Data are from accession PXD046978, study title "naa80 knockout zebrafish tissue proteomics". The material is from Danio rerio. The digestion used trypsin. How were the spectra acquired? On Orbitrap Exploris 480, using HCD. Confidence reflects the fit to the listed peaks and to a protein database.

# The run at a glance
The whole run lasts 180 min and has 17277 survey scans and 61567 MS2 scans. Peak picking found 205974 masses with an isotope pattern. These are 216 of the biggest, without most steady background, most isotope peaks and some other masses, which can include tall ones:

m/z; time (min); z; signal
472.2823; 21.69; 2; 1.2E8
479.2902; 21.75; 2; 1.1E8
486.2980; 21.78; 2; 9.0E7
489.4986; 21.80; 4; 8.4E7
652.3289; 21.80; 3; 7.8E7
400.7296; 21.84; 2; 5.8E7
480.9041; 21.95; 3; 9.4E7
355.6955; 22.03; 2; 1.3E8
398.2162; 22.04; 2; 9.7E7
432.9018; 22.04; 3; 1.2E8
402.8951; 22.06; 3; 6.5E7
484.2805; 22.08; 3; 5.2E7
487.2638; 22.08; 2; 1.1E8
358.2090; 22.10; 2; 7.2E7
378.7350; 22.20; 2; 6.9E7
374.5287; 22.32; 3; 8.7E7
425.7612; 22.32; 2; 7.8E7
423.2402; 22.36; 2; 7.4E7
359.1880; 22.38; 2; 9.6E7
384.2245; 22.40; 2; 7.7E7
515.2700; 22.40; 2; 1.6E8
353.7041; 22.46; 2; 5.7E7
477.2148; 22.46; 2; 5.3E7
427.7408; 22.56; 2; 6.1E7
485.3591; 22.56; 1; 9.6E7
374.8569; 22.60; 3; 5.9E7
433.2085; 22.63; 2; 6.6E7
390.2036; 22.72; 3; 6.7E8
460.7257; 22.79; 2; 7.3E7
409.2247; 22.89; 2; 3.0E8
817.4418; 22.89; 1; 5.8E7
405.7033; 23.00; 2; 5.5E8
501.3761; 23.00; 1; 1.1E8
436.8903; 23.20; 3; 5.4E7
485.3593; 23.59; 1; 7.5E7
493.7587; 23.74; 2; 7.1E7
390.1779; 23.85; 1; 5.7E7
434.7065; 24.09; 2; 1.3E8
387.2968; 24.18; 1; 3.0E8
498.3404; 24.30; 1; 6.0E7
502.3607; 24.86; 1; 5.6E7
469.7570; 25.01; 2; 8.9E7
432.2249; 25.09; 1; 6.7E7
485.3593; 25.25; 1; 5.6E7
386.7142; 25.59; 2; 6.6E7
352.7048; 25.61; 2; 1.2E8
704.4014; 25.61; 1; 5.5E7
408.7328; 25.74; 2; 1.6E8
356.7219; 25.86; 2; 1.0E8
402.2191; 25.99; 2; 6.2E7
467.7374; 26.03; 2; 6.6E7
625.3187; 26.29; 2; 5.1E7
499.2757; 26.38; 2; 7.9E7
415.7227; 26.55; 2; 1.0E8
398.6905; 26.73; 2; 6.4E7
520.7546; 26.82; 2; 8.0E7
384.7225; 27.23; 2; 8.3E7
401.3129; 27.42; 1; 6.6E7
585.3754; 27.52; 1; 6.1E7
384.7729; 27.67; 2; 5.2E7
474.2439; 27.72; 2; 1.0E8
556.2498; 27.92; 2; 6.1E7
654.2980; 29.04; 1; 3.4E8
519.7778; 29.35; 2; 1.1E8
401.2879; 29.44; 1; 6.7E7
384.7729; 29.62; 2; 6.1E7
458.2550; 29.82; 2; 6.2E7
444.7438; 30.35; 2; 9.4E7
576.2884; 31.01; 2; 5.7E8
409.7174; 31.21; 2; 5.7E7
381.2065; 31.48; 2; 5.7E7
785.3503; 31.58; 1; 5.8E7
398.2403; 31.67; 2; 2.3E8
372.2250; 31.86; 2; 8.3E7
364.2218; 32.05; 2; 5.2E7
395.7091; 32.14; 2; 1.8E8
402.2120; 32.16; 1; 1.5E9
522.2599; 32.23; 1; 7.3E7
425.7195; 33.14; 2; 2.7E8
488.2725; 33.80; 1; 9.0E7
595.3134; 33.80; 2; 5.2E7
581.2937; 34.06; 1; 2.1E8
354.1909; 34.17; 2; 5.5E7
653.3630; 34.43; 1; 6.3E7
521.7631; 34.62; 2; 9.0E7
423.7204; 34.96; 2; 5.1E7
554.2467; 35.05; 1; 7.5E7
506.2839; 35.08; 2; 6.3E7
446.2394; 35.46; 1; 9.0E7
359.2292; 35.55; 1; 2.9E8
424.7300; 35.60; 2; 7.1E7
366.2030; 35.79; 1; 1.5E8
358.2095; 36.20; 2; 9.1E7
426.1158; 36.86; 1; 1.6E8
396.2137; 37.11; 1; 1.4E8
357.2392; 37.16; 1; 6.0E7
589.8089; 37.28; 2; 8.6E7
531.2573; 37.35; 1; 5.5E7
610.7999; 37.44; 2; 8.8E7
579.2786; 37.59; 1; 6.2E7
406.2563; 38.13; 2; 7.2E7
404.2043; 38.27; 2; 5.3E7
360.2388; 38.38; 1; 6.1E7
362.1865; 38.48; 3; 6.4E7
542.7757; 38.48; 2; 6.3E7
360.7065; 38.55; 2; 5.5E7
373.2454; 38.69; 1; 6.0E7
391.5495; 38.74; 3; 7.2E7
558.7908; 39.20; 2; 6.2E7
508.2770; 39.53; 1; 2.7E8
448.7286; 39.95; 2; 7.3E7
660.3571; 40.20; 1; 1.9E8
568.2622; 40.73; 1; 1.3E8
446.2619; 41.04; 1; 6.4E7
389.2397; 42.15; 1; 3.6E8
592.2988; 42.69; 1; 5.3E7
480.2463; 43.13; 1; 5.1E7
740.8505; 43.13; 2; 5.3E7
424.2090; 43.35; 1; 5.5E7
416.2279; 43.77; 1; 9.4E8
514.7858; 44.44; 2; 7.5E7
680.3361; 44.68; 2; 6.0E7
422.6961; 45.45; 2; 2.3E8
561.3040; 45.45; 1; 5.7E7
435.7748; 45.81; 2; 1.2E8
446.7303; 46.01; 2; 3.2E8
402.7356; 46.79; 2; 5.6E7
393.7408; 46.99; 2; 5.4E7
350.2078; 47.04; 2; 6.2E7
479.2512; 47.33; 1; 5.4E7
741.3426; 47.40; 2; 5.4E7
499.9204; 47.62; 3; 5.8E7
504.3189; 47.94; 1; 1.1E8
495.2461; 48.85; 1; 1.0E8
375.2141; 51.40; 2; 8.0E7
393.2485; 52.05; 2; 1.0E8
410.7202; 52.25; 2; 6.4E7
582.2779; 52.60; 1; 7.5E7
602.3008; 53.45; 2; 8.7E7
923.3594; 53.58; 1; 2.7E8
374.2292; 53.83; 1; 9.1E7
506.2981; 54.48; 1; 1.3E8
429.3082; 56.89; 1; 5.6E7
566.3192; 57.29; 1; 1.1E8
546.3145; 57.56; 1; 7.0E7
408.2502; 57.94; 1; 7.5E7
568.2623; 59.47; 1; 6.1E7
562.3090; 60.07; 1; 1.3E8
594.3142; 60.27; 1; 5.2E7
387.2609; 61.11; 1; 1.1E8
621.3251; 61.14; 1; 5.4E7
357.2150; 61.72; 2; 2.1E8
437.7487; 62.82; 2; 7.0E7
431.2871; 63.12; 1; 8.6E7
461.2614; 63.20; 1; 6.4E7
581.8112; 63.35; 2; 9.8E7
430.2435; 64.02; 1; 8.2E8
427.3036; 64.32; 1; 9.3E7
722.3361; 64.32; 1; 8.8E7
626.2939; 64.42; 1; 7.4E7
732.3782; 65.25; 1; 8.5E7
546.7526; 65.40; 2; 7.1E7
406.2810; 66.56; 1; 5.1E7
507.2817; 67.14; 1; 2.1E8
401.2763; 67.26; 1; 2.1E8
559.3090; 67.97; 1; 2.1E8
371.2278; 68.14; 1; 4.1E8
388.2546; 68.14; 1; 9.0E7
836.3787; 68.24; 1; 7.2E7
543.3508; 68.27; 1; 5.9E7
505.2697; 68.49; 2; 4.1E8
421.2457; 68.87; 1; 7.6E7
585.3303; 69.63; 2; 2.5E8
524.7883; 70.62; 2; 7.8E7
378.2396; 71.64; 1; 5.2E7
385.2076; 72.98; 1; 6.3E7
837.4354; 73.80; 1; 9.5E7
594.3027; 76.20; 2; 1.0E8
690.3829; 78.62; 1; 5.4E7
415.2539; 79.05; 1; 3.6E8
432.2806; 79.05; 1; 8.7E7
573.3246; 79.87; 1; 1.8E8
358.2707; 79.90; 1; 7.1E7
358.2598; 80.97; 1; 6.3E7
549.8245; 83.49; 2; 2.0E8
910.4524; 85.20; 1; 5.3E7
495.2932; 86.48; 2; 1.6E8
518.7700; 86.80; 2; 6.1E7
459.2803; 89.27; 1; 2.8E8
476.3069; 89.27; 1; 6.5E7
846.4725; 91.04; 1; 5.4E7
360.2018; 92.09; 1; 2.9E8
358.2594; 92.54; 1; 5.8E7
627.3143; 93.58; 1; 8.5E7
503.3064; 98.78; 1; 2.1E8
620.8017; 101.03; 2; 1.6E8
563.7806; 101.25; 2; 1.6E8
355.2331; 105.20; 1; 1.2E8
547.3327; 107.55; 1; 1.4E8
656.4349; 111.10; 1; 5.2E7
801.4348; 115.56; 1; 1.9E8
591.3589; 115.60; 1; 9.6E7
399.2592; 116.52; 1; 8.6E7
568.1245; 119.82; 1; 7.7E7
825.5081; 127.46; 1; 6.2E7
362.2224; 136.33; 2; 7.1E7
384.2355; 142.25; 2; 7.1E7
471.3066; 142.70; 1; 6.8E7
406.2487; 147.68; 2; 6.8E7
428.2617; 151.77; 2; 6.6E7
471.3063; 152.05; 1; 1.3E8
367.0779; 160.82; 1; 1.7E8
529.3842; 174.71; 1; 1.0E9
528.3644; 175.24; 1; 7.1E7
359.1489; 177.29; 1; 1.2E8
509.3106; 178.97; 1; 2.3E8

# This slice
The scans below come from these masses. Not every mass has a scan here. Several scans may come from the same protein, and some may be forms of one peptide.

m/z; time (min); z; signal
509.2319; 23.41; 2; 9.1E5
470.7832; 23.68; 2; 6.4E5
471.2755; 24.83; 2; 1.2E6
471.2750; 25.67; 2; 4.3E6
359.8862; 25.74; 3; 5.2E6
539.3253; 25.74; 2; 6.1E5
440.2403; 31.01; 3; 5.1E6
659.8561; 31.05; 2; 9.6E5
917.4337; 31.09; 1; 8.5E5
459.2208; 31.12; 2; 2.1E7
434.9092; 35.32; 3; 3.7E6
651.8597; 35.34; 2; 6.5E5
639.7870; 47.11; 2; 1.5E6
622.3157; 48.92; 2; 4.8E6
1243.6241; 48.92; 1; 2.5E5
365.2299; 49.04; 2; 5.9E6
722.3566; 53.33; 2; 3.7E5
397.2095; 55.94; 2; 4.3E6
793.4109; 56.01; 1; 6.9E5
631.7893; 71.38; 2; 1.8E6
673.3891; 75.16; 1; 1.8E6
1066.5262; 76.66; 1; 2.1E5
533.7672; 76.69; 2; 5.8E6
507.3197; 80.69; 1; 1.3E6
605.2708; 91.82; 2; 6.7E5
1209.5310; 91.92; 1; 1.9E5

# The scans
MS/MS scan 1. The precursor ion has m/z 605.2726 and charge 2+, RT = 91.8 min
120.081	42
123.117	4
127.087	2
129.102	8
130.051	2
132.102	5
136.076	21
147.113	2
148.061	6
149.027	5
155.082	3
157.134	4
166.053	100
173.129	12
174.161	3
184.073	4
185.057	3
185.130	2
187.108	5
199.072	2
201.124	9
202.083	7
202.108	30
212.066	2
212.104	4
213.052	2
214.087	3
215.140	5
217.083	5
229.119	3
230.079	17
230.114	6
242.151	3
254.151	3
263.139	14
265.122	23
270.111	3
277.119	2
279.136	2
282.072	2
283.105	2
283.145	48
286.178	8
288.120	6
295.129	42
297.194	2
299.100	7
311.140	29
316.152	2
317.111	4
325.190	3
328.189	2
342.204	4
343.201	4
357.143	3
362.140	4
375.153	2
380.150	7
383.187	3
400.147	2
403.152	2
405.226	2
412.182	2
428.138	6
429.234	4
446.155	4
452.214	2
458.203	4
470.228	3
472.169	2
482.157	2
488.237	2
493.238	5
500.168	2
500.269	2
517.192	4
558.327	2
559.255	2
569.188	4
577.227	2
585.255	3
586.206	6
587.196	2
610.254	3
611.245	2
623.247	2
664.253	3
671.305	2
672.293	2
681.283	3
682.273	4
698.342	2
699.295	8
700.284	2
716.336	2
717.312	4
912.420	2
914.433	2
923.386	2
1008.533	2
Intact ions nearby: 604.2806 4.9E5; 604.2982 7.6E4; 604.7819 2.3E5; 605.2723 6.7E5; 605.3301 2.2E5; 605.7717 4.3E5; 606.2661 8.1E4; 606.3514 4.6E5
Matches:
#1 NDSEASLIDVM[Oxidation]: secure
From: Glutathione S-transferase (gstp1.2, Q9DDU5)
Peak annotations:
166.05,y1
201.12,y2-CH4SO
202.08,a2
212.07,b2-H2O
213.05,b2-NH3
230.08,b2
265.12,y2
270.11,int. SEA-H2O
288.12,int. SEA
299.10,b3-H2O
316.15,y3-CH4SO
317.11,b3
328.19,int. IDV
342.20,int. LID
362.14,y3-H2O
375.15,int. SEAS
380.15,y3
428.14,b4-H2O
429.23,y4-CH4SO
446.16,b4
493.24,y4
500.17,b5-NH3
517.19,b5
586.21,b6-H2O
587.20,b6-NH3
699.30,b7-H2O
700.28,b7-NH3
717.31,b7

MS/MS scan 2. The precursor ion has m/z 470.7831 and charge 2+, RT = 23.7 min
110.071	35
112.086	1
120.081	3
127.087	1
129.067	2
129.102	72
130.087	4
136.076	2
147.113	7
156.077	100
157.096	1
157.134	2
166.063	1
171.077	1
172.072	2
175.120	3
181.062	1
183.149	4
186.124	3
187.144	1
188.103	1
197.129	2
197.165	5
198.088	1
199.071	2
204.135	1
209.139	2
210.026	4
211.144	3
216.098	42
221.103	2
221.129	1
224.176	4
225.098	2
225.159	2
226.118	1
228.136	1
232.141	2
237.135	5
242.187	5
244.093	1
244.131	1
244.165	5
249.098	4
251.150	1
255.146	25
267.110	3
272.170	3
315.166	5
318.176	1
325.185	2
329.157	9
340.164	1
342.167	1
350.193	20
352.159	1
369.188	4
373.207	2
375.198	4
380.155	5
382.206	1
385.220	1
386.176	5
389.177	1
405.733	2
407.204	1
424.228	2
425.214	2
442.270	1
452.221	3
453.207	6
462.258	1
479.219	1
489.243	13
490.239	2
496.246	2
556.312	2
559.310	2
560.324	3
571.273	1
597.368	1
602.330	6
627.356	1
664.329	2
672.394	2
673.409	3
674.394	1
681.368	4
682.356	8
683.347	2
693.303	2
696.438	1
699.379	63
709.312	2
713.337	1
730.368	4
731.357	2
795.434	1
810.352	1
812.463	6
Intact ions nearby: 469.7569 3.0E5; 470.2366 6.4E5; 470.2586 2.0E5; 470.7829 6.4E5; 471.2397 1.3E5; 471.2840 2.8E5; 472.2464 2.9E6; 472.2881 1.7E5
Matches:
#1 KLPINGNGK: secure
From: Glutathione S-transferase (gstp1.2, Q9DDU5)
Peak annotations:
129.10,y1-H2O
130.09,y1-NH3
147.11,y1
186.12,y2-H2O
188.10,y4++
204.14,y2
224.18,b2-H2O
225.16,b2-NH3
242.19,b2
318.18,y3
325.19,int. PIN
350.19,y7++
375.20,y4
382.21,int. PING
489.24,y5
602.33,y6
682.36,y7-NH3
699.38,y7
795.43,y8-NH3
812.46,y8

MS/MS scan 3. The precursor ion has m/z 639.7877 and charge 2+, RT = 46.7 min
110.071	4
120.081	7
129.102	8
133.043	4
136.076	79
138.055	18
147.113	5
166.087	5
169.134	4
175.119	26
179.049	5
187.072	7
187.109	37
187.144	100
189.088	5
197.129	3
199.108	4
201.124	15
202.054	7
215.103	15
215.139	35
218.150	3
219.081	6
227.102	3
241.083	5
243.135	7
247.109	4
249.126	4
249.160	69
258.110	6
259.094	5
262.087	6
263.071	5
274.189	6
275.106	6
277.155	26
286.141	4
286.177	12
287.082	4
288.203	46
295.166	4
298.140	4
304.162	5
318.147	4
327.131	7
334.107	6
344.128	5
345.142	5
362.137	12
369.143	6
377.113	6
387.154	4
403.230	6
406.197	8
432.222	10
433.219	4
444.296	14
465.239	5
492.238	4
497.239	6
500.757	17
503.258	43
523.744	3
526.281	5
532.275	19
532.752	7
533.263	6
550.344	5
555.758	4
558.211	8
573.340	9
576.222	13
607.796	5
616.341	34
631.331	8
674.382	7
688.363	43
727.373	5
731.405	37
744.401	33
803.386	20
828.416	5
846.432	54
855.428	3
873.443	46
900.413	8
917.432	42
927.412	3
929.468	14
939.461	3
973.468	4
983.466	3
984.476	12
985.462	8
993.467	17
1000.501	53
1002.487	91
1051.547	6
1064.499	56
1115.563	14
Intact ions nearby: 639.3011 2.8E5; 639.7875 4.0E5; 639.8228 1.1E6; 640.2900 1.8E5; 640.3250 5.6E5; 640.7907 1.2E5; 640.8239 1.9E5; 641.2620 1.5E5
Matches:
#1 DVM[Oxidation]NDGVEDLR: secure
From: Glutathione S-transferase (gstp1.2, Q9DDU5)
Peak annotations:
175.12,y1
187.11,a2
215.10,b2
288.20,y2
298.14,b3-CH4SO
344.13,b3-H2O
362.14,b3
403.23,y3
532.28,y4
688.36,y6
803.39,y7
900.41,y8-NH3
917.43,y8

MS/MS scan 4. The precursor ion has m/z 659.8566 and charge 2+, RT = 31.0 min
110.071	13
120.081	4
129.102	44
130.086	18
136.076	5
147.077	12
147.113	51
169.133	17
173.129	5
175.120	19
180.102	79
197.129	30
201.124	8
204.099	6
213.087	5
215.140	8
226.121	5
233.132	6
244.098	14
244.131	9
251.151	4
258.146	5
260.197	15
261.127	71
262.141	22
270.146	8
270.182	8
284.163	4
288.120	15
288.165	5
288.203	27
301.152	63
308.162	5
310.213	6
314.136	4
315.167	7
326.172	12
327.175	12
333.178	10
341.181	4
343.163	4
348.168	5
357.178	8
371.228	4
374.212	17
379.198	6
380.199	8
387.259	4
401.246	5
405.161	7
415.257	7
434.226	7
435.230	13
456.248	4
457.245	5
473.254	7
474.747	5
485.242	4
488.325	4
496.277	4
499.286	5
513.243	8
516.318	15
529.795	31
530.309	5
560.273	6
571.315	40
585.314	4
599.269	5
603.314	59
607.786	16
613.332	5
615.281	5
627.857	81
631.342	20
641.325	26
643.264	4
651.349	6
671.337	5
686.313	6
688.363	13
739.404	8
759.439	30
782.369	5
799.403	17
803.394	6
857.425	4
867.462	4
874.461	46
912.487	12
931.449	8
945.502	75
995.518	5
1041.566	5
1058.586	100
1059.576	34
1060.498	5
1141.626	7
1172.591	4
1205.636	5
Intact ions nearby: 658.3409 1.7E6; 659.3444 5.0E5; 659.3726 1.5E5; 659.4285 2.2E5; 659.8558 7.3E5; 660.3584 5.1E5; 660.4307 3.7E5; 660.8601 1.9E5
Matches:
#1 IM[Oxidation]LADKDQQLK: secure
From: Glutathione S-transferase (gstp1.2, Q9DDU5)
Peak annotations:
129.10,y1-H2O
130.09,y1-NH3
147.11,y1
197.13,b2-CH4SO
233.13,a2
244.13,int. DK
260.20,y2
261.13,b2
310.21,b3-CH4SO
315.17,int. ADK
371.23,y3-NH3
374.21,b3
473.25,y8++
496.28,b5-CH4SO
499.29,y4-NH3
516.32,y4
529.80,y9++
560.27,b5
571.32,y10-CH4SO++
603.31,y10++
613.33,y5-H2O
627.86,prec-CH4SO++
631.34,y5
651.35,prec-NH3++
671.34,b6-NH3
688.36,b6
739.40,b7-CH4SO
759.44,y6
803.39,b7
857.43,y7-NH3
867.46,b8-CH4SO
874.46,y7
931.45,b8
945.50,y8
995.52,b9-CH4SO
1041.57,y9-NH3
1058.59,y9
1141.63,y10-CH4SO
1172.59,b10
1205.64,y10

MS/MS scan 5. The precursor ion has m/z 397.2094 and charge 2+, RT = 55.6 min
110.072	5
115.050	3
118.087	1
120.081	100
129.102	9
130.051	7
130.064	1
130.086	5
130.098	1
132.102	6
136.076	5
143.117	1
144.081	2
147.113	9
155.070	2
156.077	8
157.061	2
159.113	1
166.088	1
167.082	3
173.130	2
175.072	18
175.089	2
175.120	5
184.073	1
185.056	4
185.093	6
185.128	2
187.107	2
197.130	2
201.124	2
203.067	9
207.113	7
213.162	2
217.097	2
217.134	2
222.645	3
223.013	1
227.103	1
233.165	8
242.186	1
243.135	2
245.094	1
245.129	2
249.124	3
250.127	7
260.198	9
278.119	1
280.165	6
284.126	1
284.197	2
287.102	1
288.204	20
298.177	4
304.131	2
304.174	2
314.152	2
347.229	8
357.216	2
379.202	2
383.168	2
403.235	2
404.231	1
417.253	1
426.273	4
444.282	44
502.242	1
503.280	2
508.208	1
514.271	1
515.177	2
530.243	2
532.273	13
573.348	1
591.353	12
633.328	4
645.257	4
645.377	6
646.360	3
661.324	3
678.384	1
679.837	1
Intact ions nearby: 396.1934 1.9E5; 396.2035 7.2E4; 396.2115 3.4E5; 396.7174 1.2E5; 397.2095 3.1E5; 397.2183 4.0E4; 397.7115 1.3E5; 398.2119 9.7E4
Matches:
#1 DSFPSLK: secure
From: Glutathione S-transferase (gstp1.2, Q9DDU5)
Peak annotations:
120.08,F immonium
129.10,y1-H2O
130.09,y1-NH3
147.11,y1
167.08,int. PS-H2O
173.13,int. SL-CO
175.07,a2
185.06,b2-H2O
185.09,int. PS
201.12,int. SL
203.07,b2
217.13,int. FP-CO
222.65,y4++
242.19,y2-H2O
245.13,int. FP
260.20,y2
280.17,int. PSL-H2O
298.18,int. PSL
347.23,y3
426.27,y4-H2O
444.28,y4
573.35,y5-H2O
591.35,y5
678.38,y6

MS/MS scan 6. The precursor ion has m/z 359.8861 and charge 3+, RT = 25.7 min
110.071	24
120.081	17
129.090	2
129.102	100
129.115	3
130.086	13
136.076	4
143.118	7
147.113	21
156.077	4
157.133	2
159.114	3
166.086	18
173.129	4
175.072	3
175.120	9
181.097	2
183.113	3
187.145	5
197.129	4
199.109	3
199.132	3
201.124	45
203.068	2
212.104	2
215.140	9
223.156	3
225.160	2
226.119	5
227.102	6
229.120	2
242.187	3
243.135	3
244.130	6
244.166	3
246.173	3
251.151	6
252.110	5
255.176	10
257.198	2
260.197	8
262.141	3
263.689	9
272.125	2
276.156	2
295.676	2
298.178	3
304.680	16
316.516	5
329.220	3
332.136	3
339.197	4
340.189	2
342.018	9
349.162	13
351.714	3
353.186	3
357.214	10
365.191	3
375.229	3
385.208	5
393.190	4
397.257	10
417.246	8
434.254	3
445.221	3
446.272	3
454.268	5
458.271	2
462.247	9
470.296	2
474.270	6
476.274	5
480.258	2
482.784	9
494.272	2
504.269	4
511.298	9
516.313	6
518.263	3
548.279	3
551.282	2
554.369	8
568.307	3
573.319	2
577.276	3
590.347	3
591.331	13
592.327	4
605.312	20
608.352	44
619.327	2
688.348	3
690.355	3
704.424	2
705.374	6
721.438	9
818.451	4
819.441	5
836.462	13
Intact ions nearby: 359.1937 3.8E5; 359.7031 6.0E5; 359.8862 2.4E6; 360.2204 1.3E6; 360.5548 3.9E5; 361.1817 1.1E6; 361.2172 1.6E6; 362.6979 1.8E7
Matches:
#1 IKDLPNHLK: secure
From: Glutathione S-transferase (gstp1.2, Q9DDU5)
Peak annotations:
110.07,H immonium
129.10,y1-H2O
130.09,y1-NH3
147.11,y1
199.13,y3++
225.16,b2-NH3
242.19,b2
260.20,y2
304.68,y5++
329.22,a3
340.19,b3-NH3
349.16,int. PNH
357.21,b3
365.19,int. NHL
397.26,y3
454.27,int. KDLP
462.25,int. LPNH
470.30,b4
474.27,y8-NH3++
482.78,y8++
494.27,y4-NH3
511.30,y4
591.33,y5-NH3
608.35,y5
721.44,y6
818.45,b7
819.44,y7-NH3
836.46,y7

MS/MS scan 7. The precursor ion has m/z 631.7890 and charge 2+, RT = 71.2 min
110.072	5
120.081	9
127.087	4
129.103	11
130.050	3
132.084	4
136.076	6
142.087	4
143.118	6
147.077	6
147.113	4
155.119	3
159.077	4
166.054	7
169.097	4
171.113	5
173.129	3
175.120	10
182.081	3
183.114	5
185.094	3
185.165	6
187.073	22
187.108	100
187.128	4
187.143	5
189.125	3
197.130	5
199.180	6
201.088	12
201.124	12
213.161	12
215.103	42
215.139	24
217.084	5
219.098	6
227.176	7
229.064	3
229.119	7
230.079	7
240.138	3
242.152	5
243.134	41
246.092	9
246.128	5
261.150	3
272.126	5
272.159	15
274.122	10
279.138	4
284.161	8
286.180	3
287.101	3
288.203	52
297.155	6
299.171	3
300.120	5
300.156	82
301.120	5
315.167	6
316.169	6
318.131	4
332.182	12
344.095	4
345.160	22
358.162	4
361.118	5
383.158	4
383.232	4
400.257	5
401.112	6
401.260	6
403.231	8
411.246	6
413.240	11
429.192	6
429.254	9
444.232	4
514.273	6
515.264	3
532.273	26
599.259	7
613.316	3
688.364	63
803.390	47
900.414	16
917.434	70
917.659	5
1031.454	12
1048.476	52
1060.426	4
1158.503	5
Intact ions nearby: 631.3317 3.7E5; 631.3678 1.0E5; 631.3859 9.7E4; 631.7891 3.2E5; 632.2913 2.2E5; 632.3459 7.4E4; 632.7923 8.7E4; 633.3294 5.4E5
Against scan 3, this peptide measures about 16.00 Da lighter. Recurring here: that scan's b2, y1, y2, y3, y4, y6, y7 and y8.
Matches:
#1 DVMNDGVEDLR: secure
From: Glutathione S-transferase (gstp1.2, Q9DDU5)
Peak annotations:
175.12,y1
187.11,a2
201.12,int. VE-CO
215.10,b2
229.12,int. VE
230.08,int. ND
246.09,int. MN
272.13,int. DGV
287.10,int. NDG
288.20,y2
345.16,int. VMN
358.16,int. EDL
361.12,int. MND
403.23,y3
532.27,y4
688.36,y6
803.39,y7
900.41,y8-NH3
917.43,y8
1031.45,y9-NH3
1048.48,y9

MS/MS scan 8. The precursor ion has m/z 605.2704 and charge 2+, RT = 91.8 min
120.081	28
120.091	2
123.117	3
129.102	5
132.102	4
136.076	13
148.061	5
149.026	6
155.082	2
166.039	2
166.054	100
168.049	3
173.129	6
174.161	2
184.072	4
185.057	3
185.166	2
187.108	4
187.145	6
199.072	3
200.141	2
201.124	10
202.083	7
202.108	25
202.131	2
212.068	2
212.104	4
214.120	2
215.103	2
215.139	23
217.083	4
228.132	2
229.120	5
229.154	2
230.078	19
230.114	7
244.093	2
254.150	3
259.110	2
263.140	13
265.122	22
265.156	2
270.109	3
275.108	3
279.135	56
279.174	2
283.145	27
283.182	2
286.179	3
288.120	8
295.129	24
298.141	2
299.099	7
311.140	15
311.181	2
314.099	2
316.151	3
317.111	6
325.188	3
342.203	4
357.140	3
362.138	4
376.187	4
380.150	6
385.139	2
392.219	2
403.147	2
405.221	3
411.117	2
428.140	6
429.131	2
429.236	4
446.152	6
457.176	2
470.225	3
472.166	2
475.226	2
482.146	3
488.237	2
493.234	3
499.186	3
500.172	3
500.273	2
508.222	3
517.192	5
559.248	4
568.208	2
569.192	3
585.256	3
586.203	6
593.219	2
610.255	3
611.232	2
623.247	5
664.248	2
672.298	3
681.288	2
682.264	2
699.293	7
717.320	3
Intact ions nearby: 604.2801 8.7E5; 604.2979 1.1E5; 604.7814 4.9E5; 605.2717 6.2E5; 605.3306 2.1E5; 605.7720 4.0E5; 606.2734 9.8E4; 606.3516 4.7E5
Same precursor as scan 1 and at about the same time. Recurring here: scan 1's b2, b3, b4, b5, y1, y2, y3 and y4.
Matches:
#1 NDSEASLIDVM[Oxidation]: secure
From: Glutathione S-transferase (gstp1.2, Q9DDU5)
Peak annotations:
166.05,y1
201.12,y2-CH4SO
202.08,a2
212.07,b2-H2O
230.08,b2
265.12,y2
270.11,int. SEA-H2O
288.12,int. SEA
299.10,b3-H2O
316.15,y3-CH4SO
317.11,b3
342.20,int. LID
362.14,y3-H2O
380.15,y3
403.15,int. DSEA
428.14,b4-H2O
429.13,b4-NH3
429.24,y4-CH4SO
446.15,b4
475.23,y4-H2O
493.23,y4
517.19,b5
699.29,b7-H2O

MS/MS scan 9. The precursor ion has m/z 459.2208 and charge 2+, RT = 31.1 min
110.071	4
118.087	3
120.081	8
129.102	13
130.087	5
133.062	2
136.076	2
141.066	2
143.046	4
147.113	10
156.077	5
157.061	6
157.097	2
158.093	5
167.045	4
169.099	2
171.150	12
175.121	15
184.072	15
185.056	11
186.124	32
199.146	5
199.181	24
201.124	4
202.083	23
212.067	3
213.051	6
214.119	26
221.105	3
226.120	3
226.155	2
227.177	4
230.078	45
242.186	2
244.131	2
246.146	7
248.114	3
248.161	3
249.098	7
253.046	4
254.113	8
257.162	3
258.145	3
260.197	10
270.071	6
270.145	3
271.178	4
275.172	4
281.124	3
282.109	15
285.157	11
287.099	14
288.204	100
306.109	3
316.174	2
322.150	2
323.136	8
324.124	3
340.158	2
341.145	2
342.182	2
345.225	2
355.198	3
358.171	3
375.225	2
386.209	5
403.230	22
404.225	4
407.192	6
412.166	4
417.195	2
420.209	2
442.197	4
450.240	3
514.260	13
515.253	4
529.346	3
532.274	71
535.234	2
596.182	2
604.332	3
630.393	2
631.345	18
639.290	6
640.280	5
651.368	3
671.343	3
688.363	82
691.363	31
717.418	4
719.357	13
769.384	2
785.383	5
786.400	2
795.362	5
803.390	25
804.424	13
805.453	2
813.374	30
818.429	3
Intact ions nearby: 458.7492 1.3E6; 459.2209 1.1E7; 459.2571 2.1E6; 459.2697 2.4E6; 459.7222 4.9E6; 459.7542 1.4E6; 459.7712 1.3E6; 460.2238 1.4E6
Against scan 7, the neutral mass is about 345.14 Da lighter. Shared peaks include scan 7's y1, y2, y3, y4, y6 and y7.
Matches:
#1 NDGVEDLR: secure
From: Glutathione S-transferase (gstp1.2, Q9DDU5)
Peak annotations:
129.10,int. GV-CO
157.10,int. GV
158.09,y1-NH3
175.12,y1
202.08,a2
212.07,b2-H2O
213.05,b2-NH3
230.08,b2
270.07,b3-NH3
271.18,y2-NH3
287.10,b3
288.20,y2
316.17,y5++
403.23,y3
514.26,y4-H2O
532.27,y4
631.35,y5
671.34,y6-NH3
688.36,y6
785.38,y7-H2O
803.39,y7

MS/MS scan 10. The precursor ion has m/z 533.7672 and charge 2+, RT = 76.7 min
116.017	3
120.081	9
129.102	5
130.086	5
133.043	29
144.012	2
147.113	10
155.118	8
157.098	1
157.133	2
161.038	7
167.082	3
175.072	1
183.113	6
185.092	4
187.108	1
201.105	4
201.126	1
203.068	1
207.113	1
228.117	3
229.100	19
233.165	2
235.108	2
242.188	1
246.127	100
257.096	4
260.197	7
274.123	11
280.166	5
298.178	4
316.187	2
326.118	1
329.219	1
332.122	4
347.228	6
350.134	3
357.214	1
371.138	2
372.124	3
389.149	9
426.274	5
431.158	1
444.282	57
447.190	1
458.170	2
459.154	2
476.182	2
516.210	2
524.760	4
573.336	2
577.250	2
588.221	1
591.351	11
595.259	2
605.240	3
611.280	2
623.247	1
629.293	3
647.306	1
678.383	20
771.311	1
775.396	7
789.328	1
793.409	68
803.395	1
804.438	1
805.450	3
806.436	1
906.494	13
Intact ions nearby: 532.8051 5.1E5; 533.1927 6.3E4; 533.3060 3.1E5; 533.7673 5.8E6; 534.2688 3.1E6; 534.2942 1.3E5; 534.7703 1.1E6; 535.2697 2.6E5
Against scan 5, the neutral mass is about 273.12 Da heavier. The peaks in common include that scan's y1, y2, y3, y4, y5 and y6. Shifted by that mass: scan 5's b2 to 476.18 (b4 here).
Matches:
#1 C[Carbamidomethyl]LDSFPSLK: secure
From: Glutathione S-transferase (gstp1.2, Q9DDU5)
Peak annotations:
120.08,F immonium
129.10,y1-H2O
130.09,y1-NH3
133.04,a1
147.11,y1
157.10,int. PS-CO
167.08,int. PS-H2O
175.07,int. DS-CO
185.09,int. PS
203.07,int. DS
207.11,int. SF-CO
235.11,int. SF
242.19,y2-H2O
246.13,a2
260.20,y2
274.12,b2
280.17,int. PSL-H2O
298.18,int. PSL
329.22,y3-H2O
332.12,int. DSF-H2O
347.23,y3
350.13,int. DSF
371.14,b3-H2O
389.15,b3
426.27,y4-H2O
444.28,y4
447.19,int. DSFP
458.17,b4-H2O
476.18,b4
524.76,prec-H2O++
573.34,y5-H2O
591.35,y5
595.26,a5
605.24,b5-H2O
623.25,b5
678.38,y6
775.40,y7-H2O
789.33,b7-H2O
793.41,y7
906.49,y8

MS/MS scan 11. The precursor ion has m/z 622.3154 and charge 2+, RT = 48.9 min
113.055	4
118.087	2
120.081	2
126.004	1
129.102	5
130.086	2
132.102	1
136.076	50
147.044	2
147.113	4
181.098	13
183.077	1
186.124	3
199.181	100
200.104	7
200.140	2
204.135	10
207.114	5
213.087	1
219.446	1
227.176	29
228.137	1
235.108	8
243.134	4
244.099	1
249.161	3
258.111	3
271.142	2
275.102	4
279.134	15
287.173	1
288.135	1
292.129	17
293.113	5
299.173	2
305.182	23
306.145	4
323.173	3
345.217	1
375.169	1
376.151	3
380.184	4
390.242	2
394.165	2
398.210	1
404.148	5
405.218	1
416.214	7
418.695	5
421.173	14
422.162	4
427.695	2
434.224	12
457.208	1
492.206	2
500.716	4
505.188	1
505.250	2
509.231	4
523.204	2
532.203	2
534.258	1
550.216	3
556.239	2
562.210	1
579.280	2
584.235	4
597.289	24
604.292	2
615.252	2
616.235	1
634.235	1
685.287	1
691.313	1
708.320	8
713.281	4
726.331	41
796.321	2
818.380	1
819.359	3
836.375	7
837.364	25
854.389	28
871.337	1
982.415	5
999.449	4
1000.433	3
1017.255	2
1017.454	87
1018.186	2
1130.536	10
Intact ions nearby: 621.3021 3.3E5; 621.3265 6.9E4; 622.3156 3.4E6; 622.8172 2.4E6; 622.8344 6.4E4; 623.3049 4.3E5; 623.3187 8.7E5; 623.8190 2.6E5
Matches:
#1 LIYQEYETGK: secure
From: Glutathione S-transferase (gstp1.2, Q9DDU5)
Peak annotations:
129.10,y1-H2O
130.09,y1-NH3
136.08,Y immonium
147.11,y1
186.12,y2-H2O
199.18,a2
204.14,y2
227.18,b2
258.11,int. QE
275.10,int. EY-H2O
287.17,y3-H2O
292.13,int. YQ
293.11,int. EY
305.18,y3
390.24,b3
416.21,y4-H2O
418.70,y7-H2O++
421.17,int. YQE
427.70,y7++
434.22,y4
500.72,y8-NH3++
509.23,y8++
523.20,int. EYET
534.26,int. IYQE
550.22,int. QEYE
579.28,y5-H2O
584.24,int. YQEY
597.29,y5
708.32,y6-H2O
726.33,y6
836.38,y7-H2O
837.36,y7-NH3
854.39,y7
999.45,y8-H2O
1000.43,y8-NH3
1017.45,y8
1130.54,y9

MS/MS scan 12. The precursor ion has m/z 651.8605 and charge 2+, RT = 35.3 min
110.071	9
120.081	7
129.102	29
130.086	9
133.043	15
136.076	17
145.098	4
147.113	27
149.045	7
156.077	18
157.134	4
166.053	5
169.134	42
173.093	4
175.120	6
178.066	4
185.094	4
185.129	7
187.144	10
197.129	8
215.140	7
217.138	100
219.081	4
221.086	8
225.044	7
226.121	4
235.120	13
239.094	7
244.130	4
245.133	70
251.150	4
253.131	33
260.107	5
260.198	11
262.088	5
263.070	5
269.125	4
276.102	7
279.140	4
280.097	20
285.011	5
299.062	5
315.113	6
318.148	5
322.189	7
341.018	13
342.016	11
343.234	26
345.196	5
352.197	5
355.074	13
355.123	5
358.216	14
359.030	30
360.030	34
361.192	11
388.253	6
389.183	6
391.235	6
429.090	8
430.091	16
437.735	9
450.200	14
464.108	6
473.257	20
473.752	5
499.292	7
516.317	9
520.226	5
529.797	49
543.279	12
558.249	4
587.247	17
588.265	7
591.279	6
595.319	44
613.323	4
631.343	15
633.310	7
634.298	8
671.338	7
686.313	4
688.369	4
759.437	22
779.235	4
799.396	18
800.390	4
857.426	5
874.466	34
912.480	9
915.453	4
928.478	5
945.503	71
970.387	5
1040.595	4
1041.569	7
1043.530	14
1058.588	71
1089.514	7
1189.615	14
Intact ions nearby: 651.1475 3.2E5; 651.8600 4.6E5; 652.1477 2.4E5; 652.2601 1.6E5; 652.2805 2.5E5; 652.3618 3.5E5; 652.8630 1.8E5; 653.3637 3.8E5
Against scan 4, this peptide measures about 15.99 Da lighter. Recurring here: that scan's y4, y5, y6, y7, y8, y8++, y9 and y9++. Moved by the same mass, divided by the ion's charge: that scan's b2 to 245.13, b3 to 358.22, b8 to 915.45, y10++ to 595.32.
Matches:
#1 IMLADKDQQLK: secure
From: Glutathione S-transferase (gstp1.2, Q9DDU5)
Peak annotations:
129.10,y1-H2O
130.09,y1-NH3
147.11,y1
157.13,int. LA-CO
185.13,int. LA
217.14,a2
244.13,int. DK
245.13,b2
260.20,y2
358.22,b3
388.25,y3
437.74,y7++
473.26,y8++
499.29,y4-NH3
516.32,y4
529.80,y9++
595.32,y10++
631.34,y5
759.44,y6
874.47,y7
915.45,b8
928.48,y8-NH3
945.50,y8
1041.57,y9-NH3
1043.53,b9
1058.59,y9
1189.62,y10

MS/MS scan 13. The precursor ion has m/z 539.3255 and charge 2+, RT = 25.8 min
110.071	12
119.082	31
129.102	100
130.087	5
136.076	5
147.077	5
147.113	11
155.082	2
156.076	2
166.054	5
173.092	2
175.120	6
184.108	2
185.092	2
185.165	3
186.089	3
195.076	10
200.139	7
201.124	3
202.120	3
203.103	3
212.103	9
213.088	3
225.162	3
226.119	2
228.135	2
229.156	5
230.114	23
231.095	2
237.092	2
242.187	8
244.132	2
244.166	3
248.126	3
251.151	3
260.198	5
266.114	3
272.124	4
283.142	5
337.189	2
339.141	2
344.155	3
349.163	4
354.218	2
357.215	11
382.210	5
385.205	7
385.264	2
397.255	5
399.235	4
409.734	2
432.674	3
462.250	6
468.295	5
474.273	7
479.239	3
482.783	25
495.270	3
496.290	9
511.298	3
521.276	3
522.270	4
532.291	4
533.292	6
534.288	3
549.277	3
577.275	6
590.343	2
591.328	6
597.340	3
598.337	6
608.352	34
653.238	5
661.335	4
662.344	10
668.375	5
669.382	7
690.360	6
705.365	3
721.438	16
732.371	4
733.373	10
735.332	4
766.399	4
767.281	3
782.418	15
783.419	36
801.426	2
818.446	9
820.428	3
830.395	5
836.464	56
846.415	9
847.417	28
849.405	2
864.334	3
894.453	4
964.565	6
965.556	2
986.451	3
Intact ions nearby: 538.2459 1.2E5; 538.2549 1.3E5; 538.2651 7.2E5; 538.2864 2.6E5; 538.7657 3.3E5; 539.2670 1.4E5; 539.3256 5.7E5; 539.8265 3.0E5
The same neutral mass as scan 6, at another charge and at about the same time. The peaks in common include scan 6's y1, y2, y3, y4, y5, y6, y7 and y8++.
Matches:
#1 IKDLPNHLK: secure
From: Glutathione S-transferase (gstp1.2, Q9DDU5)
Peak annotations:
110.07,H immonium
129.10,y1-H2O
130.09,y1-NH3
147.11,y1
225.16,b2-NH3
242.19,b2
260.20,y2
349.16,int. PNH
357.22,b3
397.26,y3
409.73,b7++
462.25,int. LPNH
474.27,y8-NH3++
482.78,y8++
511.30,y4
591.33,y5-NH3
608.35,y5
721.44,y6
801.43,b7-NH3
818.45,b7
836.46,y7
964.57,y8

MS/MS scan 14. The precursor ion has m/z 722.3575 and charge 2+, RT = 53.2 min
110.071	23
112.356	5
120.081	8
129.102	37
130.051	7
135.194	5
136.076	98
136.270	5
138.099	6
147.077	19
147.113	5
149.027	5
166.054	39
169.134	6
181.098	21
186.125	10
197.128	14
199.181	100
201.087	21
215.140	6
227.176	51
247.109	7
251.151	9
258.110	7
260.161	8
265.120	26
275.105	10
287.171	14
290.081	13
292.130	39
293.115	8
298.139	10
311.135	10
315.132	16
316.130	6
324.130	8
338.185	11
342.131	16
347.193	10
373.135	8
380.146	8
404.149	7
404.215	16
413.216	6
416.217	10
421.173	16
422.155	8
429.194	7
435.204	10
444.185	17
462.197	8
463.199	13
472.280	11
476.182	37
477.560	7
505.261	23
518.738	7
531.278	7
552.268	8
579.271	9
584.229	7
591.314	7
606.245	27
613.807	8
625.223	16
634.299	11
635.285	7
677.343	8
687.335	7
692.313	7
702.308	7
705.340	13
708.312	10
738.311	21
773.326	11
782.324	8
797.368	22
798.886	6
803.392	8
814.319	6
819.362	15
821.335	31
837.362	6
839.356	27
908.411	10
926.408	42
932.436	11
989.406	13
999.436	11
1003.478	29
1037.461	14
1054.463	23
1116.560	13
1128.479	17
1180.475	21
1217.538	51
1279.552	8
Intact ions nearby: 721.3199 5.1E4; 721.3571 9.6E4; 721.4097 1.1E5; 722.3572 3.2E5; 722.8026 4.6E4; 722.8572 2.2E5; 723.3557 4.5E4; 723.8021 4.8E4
Compared with scan 11, this peptide measures about 200.08 Da heavier. Shared peaks include that scan's b2. Moved by the same mass: that scan's y1 to 347.19 (y3 here), y2 to 404.22 (y4 here), y3 to 505.26 (y5 here), y4 to 634.30 (y6 here), y5 to 797.37 (y7 here).
Matches:
#1 LIYQEYETGKEA: secure
From: Glutathione S-transferase (gstp1.2, Q9DDU5)
Peak annotations:
136.08,Y immonium
199.18,a2
201.09,y2-H2O
227.18,b2
287.17,int. TGK
347.19,y3
404.15,int. EYE-H2O
404.22,y4
416.22,int. ETGK
421.17,int. YQE
422.16,int. EYE
505.26,y5
518.74,y9-H2O++
634.30,y6
797.37,y7
908.41,y8-H2O
926.41,y8
1054.46,y9
1217.54,y10

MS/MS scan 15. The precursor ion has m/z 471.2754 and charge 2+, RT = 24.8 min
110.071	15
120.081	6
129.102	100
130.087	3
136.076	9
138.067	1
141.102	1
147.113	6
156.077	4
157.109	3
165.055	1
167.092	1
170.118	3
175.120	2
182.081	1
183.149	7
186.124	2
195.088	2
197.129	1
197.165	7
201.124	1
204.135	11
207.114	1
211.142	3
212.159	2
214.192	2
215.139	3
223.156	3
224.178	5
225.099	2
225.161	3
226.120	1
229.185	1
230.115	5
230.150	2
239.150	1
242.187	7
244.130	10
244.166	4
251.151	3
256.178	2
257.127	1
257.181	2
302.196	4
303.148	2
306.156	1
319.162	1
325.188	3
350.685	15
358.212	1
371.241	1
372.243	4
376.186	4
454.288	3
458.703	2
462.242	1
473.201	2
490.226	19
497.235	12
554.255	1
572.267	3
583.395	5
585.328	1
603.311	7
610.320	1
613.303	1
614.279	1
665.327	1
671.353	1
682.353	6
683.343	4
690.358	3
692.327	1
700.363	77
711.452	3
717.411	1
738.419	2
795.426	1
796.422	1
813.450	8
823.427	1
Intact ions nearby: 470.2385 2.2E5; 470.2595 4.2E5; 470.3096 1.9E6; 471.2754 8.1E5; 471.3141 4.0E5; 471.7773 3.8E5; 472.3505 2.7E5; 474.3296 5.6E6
Compared with scan 2, the neutral mass is about 0.98 Da heavier. Recurring here: that scan's b2, y1 and y2. Shifted by that mass: that scan's y3 to 319.16, y4 to 376.19, y5 to 490.23, y6 to 603.31, y7 to 700.36.
Matches:
#1 KLPINGN[Deamidated]GK: secure
From: Glutathione S-transferase (gstp1.2, Q9DDU5)
Peak annotations:
129.10,y1-H2O
130.09,y1-NH3
147.11,y1
186.12,y2-H2O
204.14,y2
214.19,a2
224.18,b2-H2O
225.16,b2-NH3
242.19,b2
319.16,y3
325.19,int. PIN
350.69,y7++
376.19,y4
473.20,y5-NH3
490.23,y5
497.24,int. PINGN[Deamidated]
554.26,int. PINGN[Deamidated]G
603.31,y6
683.34,y7-NH3
700.36,y7
738.42,b7
796.42,y8-NH3
813.45,y8

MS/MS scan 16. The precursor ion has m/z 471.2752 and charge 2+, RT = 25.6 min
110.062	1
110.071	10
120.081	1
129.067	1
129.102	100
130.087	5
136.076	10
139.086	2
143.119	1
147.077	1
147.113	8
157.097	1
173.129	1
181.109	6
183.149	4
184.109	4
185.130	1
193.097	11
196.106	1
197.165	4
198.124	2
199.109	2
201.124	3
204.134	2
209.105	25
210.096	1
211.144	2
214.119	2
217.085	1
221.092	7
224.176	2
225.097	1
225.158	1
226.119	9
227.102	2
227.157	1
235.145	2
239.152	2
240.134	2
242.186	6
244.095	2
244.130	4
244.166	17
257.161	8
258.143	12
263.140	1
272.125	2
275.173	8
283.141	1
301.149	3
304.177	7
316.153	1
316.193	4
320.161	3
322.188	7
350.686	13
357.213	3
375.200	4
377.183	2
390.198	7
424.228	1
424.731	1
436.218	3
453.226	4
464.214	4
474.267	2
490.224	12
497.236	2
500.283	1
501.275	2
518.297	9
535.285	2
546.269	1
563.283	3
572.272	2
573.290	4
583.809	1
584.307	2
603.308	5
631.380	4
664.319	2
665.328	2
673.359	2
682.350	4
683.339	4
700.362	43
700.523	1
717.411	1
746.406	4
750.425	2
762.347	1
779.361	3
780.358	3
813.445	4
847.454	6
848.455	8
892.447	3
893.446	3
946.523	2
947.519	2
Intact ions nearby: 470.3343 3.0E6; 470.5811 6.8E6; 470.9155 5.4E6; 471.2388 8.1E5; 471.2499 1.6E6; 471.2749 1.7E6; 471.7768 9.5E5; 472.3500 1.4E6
Same precursor as scan 15. A modification may sit on another residue here, which would move the fragments between the two sites. Shared peaks include that scan's b2, y1, y2, y5, y6, y7, y7++ and y8.
Matches:
#1 KLPIN[Deamidated]GNGK: secure
From: Glutathione S-transferase (gstp1.2, Q9DDU5)
Peak annotations:
129.10,y1-H2O
130.09,y1-NH3
147.11,y1
204.13,y2
224.18,b2-H2O
225.16,b2-NH3
242.19,b2
275.17,b5-H2O++
301.15,y3-NH3
304.18,b6-NH3++
350.69,y7++
375.20,y4
490.22,y5
497.24,int. PIN[Deamidated]GN
603.31,y6
683.34,y7-NH3
700.36,y7
813.45,y8

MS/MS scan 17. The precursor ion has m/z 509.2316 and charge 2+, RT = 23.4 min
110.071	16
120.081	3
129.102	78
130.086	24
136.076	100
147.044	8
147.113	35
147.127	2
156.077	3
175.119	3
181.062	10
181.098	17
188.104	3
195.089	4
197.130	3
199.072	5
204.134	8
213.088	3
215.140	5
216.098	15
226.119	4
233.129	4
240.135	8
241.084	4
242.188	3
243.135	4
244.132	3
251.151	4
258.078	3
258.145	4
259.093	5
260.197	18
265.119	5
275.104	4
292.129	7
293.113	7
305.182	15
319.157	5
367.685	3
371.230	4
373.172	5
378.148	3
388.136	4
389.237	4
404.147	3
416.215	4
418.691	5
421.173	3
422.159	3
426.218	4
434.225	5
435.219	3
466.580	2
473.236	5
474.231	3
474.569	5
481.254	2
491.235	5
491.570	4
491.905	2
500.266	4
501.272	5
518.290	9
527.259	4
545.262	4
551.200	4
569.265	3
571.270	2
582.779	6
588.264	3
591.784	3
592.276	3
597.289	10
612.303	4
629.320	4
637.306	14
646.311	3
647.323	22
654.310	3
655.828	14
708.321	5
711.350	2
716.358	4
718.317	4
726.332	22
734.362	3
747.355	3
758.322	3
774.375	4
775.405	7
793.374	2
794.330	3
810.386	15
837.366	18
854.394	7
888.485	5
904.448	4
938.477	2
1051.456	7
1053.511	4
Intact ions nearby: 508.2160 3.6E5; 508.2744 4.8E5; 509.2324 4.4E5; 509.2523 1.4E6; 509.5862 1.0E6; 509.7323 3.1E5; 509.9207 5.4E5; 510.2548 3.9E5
Compared with scan 11, this peptide measures about 226.17 Da lighter. The peaks in common include that scan's y1, y2, y3, y4, y5, y6 and y7.
Matches:
#1 YQEYETGK: secure
From: Glutathione S-transferase (gstp1.2, Q9DDU5)
Peak annotations:
129.10,y1-H2O
130.09,y1-NH3
136.08,Y immonium
147.11,y1
204.13,y2
275.10,b2-NH3
292.13,b2
305.18,y3
404.15,b3-NH3
416.22,y4-H2O
418.69,y7-H2O++
421.17,b3
422.16,int. EYE
434.23,y4
597.29,y5
708.32,y6-H2O
726.33,y6
837.37,y7-NH3
854.39,y7

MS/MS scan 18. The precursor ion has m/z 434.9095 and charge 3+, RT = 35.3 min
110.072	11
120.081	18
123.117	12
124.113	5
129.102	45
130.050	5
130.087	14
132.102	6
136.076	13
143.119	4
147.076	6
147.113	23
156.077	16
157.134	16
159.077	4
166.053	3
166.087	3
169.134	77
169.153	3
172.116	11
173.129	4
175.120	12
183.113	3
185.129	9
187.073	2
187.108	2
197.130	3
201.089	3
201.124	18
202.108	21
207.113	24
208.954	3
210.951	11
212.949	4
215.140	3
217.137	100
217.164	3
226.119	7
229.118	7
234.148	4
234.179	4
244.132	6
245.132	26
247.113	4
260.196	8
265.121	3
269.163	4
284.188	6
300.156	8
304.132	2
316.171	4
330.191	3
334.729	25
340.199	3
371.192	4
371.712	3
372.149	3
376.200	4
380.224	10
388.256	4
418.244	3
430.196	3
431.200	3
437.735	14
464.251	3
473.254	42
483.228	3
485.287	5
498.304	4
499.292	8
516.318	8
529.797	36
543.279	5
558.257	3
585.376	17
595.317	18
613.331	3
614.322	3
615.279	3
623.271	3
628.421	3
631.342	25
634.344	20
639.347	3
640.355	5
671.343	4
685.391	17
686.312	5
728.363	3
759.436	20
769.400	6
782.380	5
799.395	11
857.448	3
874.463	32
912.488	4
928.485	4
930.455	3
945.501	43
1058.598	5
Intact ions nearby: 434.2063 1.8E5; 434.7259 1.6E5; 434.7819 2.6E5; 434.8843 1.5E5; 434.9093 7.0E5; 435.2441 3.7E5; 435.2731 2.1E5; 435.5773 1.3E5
Same neutral mass as scan 12, in a different charge state and at about the same time. Shared peaks include scan 12's y5, y6, y7, y7++, y8, y8++, y9++ and y10++.
Matches:
#1 IMLADKDQQLK: secure
From: Glutathione S-transferase (gstp1.2, Q9DDU5)
Peak annotations:
129.10,y1-H2O
130.09,y1-NH3
147.11,y1
157.13,int. LA-CO
159.08,int. AD-CO
185.13,int. LA
187.07,int. AD
217.14,a2
244.13,int. DK
245.13,b2
260.20,y2
300.16,int. LAD
316.17,y5++
371.71,y6-NH3++
372.15,int. DQQ
380.22,y6++
388.26,y3
430.20,int. ADKD
431.20,int. MLAD
437.74,y7++
464.25,y8-H2O++
473.25,y8++
498.30,y4-H2O
499.29,y4-NH3
516.32,y4
529.80,y9++
595.32,y10++
613.33,y5-H2O
631.34,y5
759.44,y6
769.40,b7-H2O
874.46,y7
945.50,y8

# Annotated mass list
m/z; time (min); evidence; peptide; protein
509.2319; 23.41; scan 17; YQEYETGK; gstp1.2
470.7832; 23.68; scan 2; KLPINGNGK; gstp1.2
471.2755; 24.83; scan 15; KLPINGN[Deamidated]GK; gstp1.2
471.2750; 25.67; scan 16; KLPIN[Deamidated]GNGK; gstp1.2
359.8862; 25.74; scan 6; IKDLPNHLK; gstp1.2
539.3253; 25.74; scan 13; IKDLPNHLK; gstp1.2
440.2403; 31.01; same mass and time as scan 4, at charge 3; IM[Oxidation]LADKDQQLK; gstp1.2
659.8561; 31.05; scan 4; IM[Oxidation]LADKDQQLK; gstp1.2
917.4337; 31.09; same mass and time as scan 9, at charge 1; NDGVEDLR; gstp1.2
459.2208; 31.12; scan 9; NDGVEDLR; gstp1.2
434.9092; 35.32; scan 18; IMLADKDQQLK; gstp1.2
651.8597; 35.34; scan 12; IMLADKDQQLK; gstp1.2
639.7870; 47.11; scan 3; DVM[Oxidation]NDGVEDLR; gstp1.2
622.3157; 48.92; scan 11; LIYQEYETGK; gstp1.2
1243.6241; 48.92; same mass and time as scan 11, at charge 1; LIYQEYETGK; gstp1.2
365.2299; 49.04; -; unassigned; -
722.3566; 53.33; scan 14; LIYQEYETGKEA; gstp1.2
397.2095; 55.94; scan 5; DSFPSLK; gstp1.2
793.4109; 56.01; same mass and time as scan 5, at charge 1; DSFPSLK; gstp1.2
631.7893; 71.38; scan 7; DVMNDGVEDLR; gstp1.2
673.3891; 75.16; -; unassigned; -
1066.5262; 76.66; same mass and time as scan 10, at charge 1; C[Carbamidomethyl]LDSFPSLK; gstp1.2
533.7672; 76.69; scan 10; C[Carbamidomethyl]LDSFPSLK; gstp1.2
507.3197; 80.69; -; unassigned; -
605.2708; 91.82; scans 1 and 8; NDSEASLIDVM[Oxidation]; gstp1.2
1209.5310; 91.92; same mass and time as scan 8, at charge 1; NDSEASLIDVM[Oxidation]; gstp1.2

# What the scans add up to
- Scans 1, 2, 3, 4, 5, 6, 7, 8, 9, 10, 11, 12, 13, 14, 15, 16, 17 and 18: 11 peptides of Glutathione S-transferase (gstp1.2, Q9DDU5). These scans cover residues 20-30, 83-101, 107-118, 120-128, 168-176 and 199-207 of its 208 residues.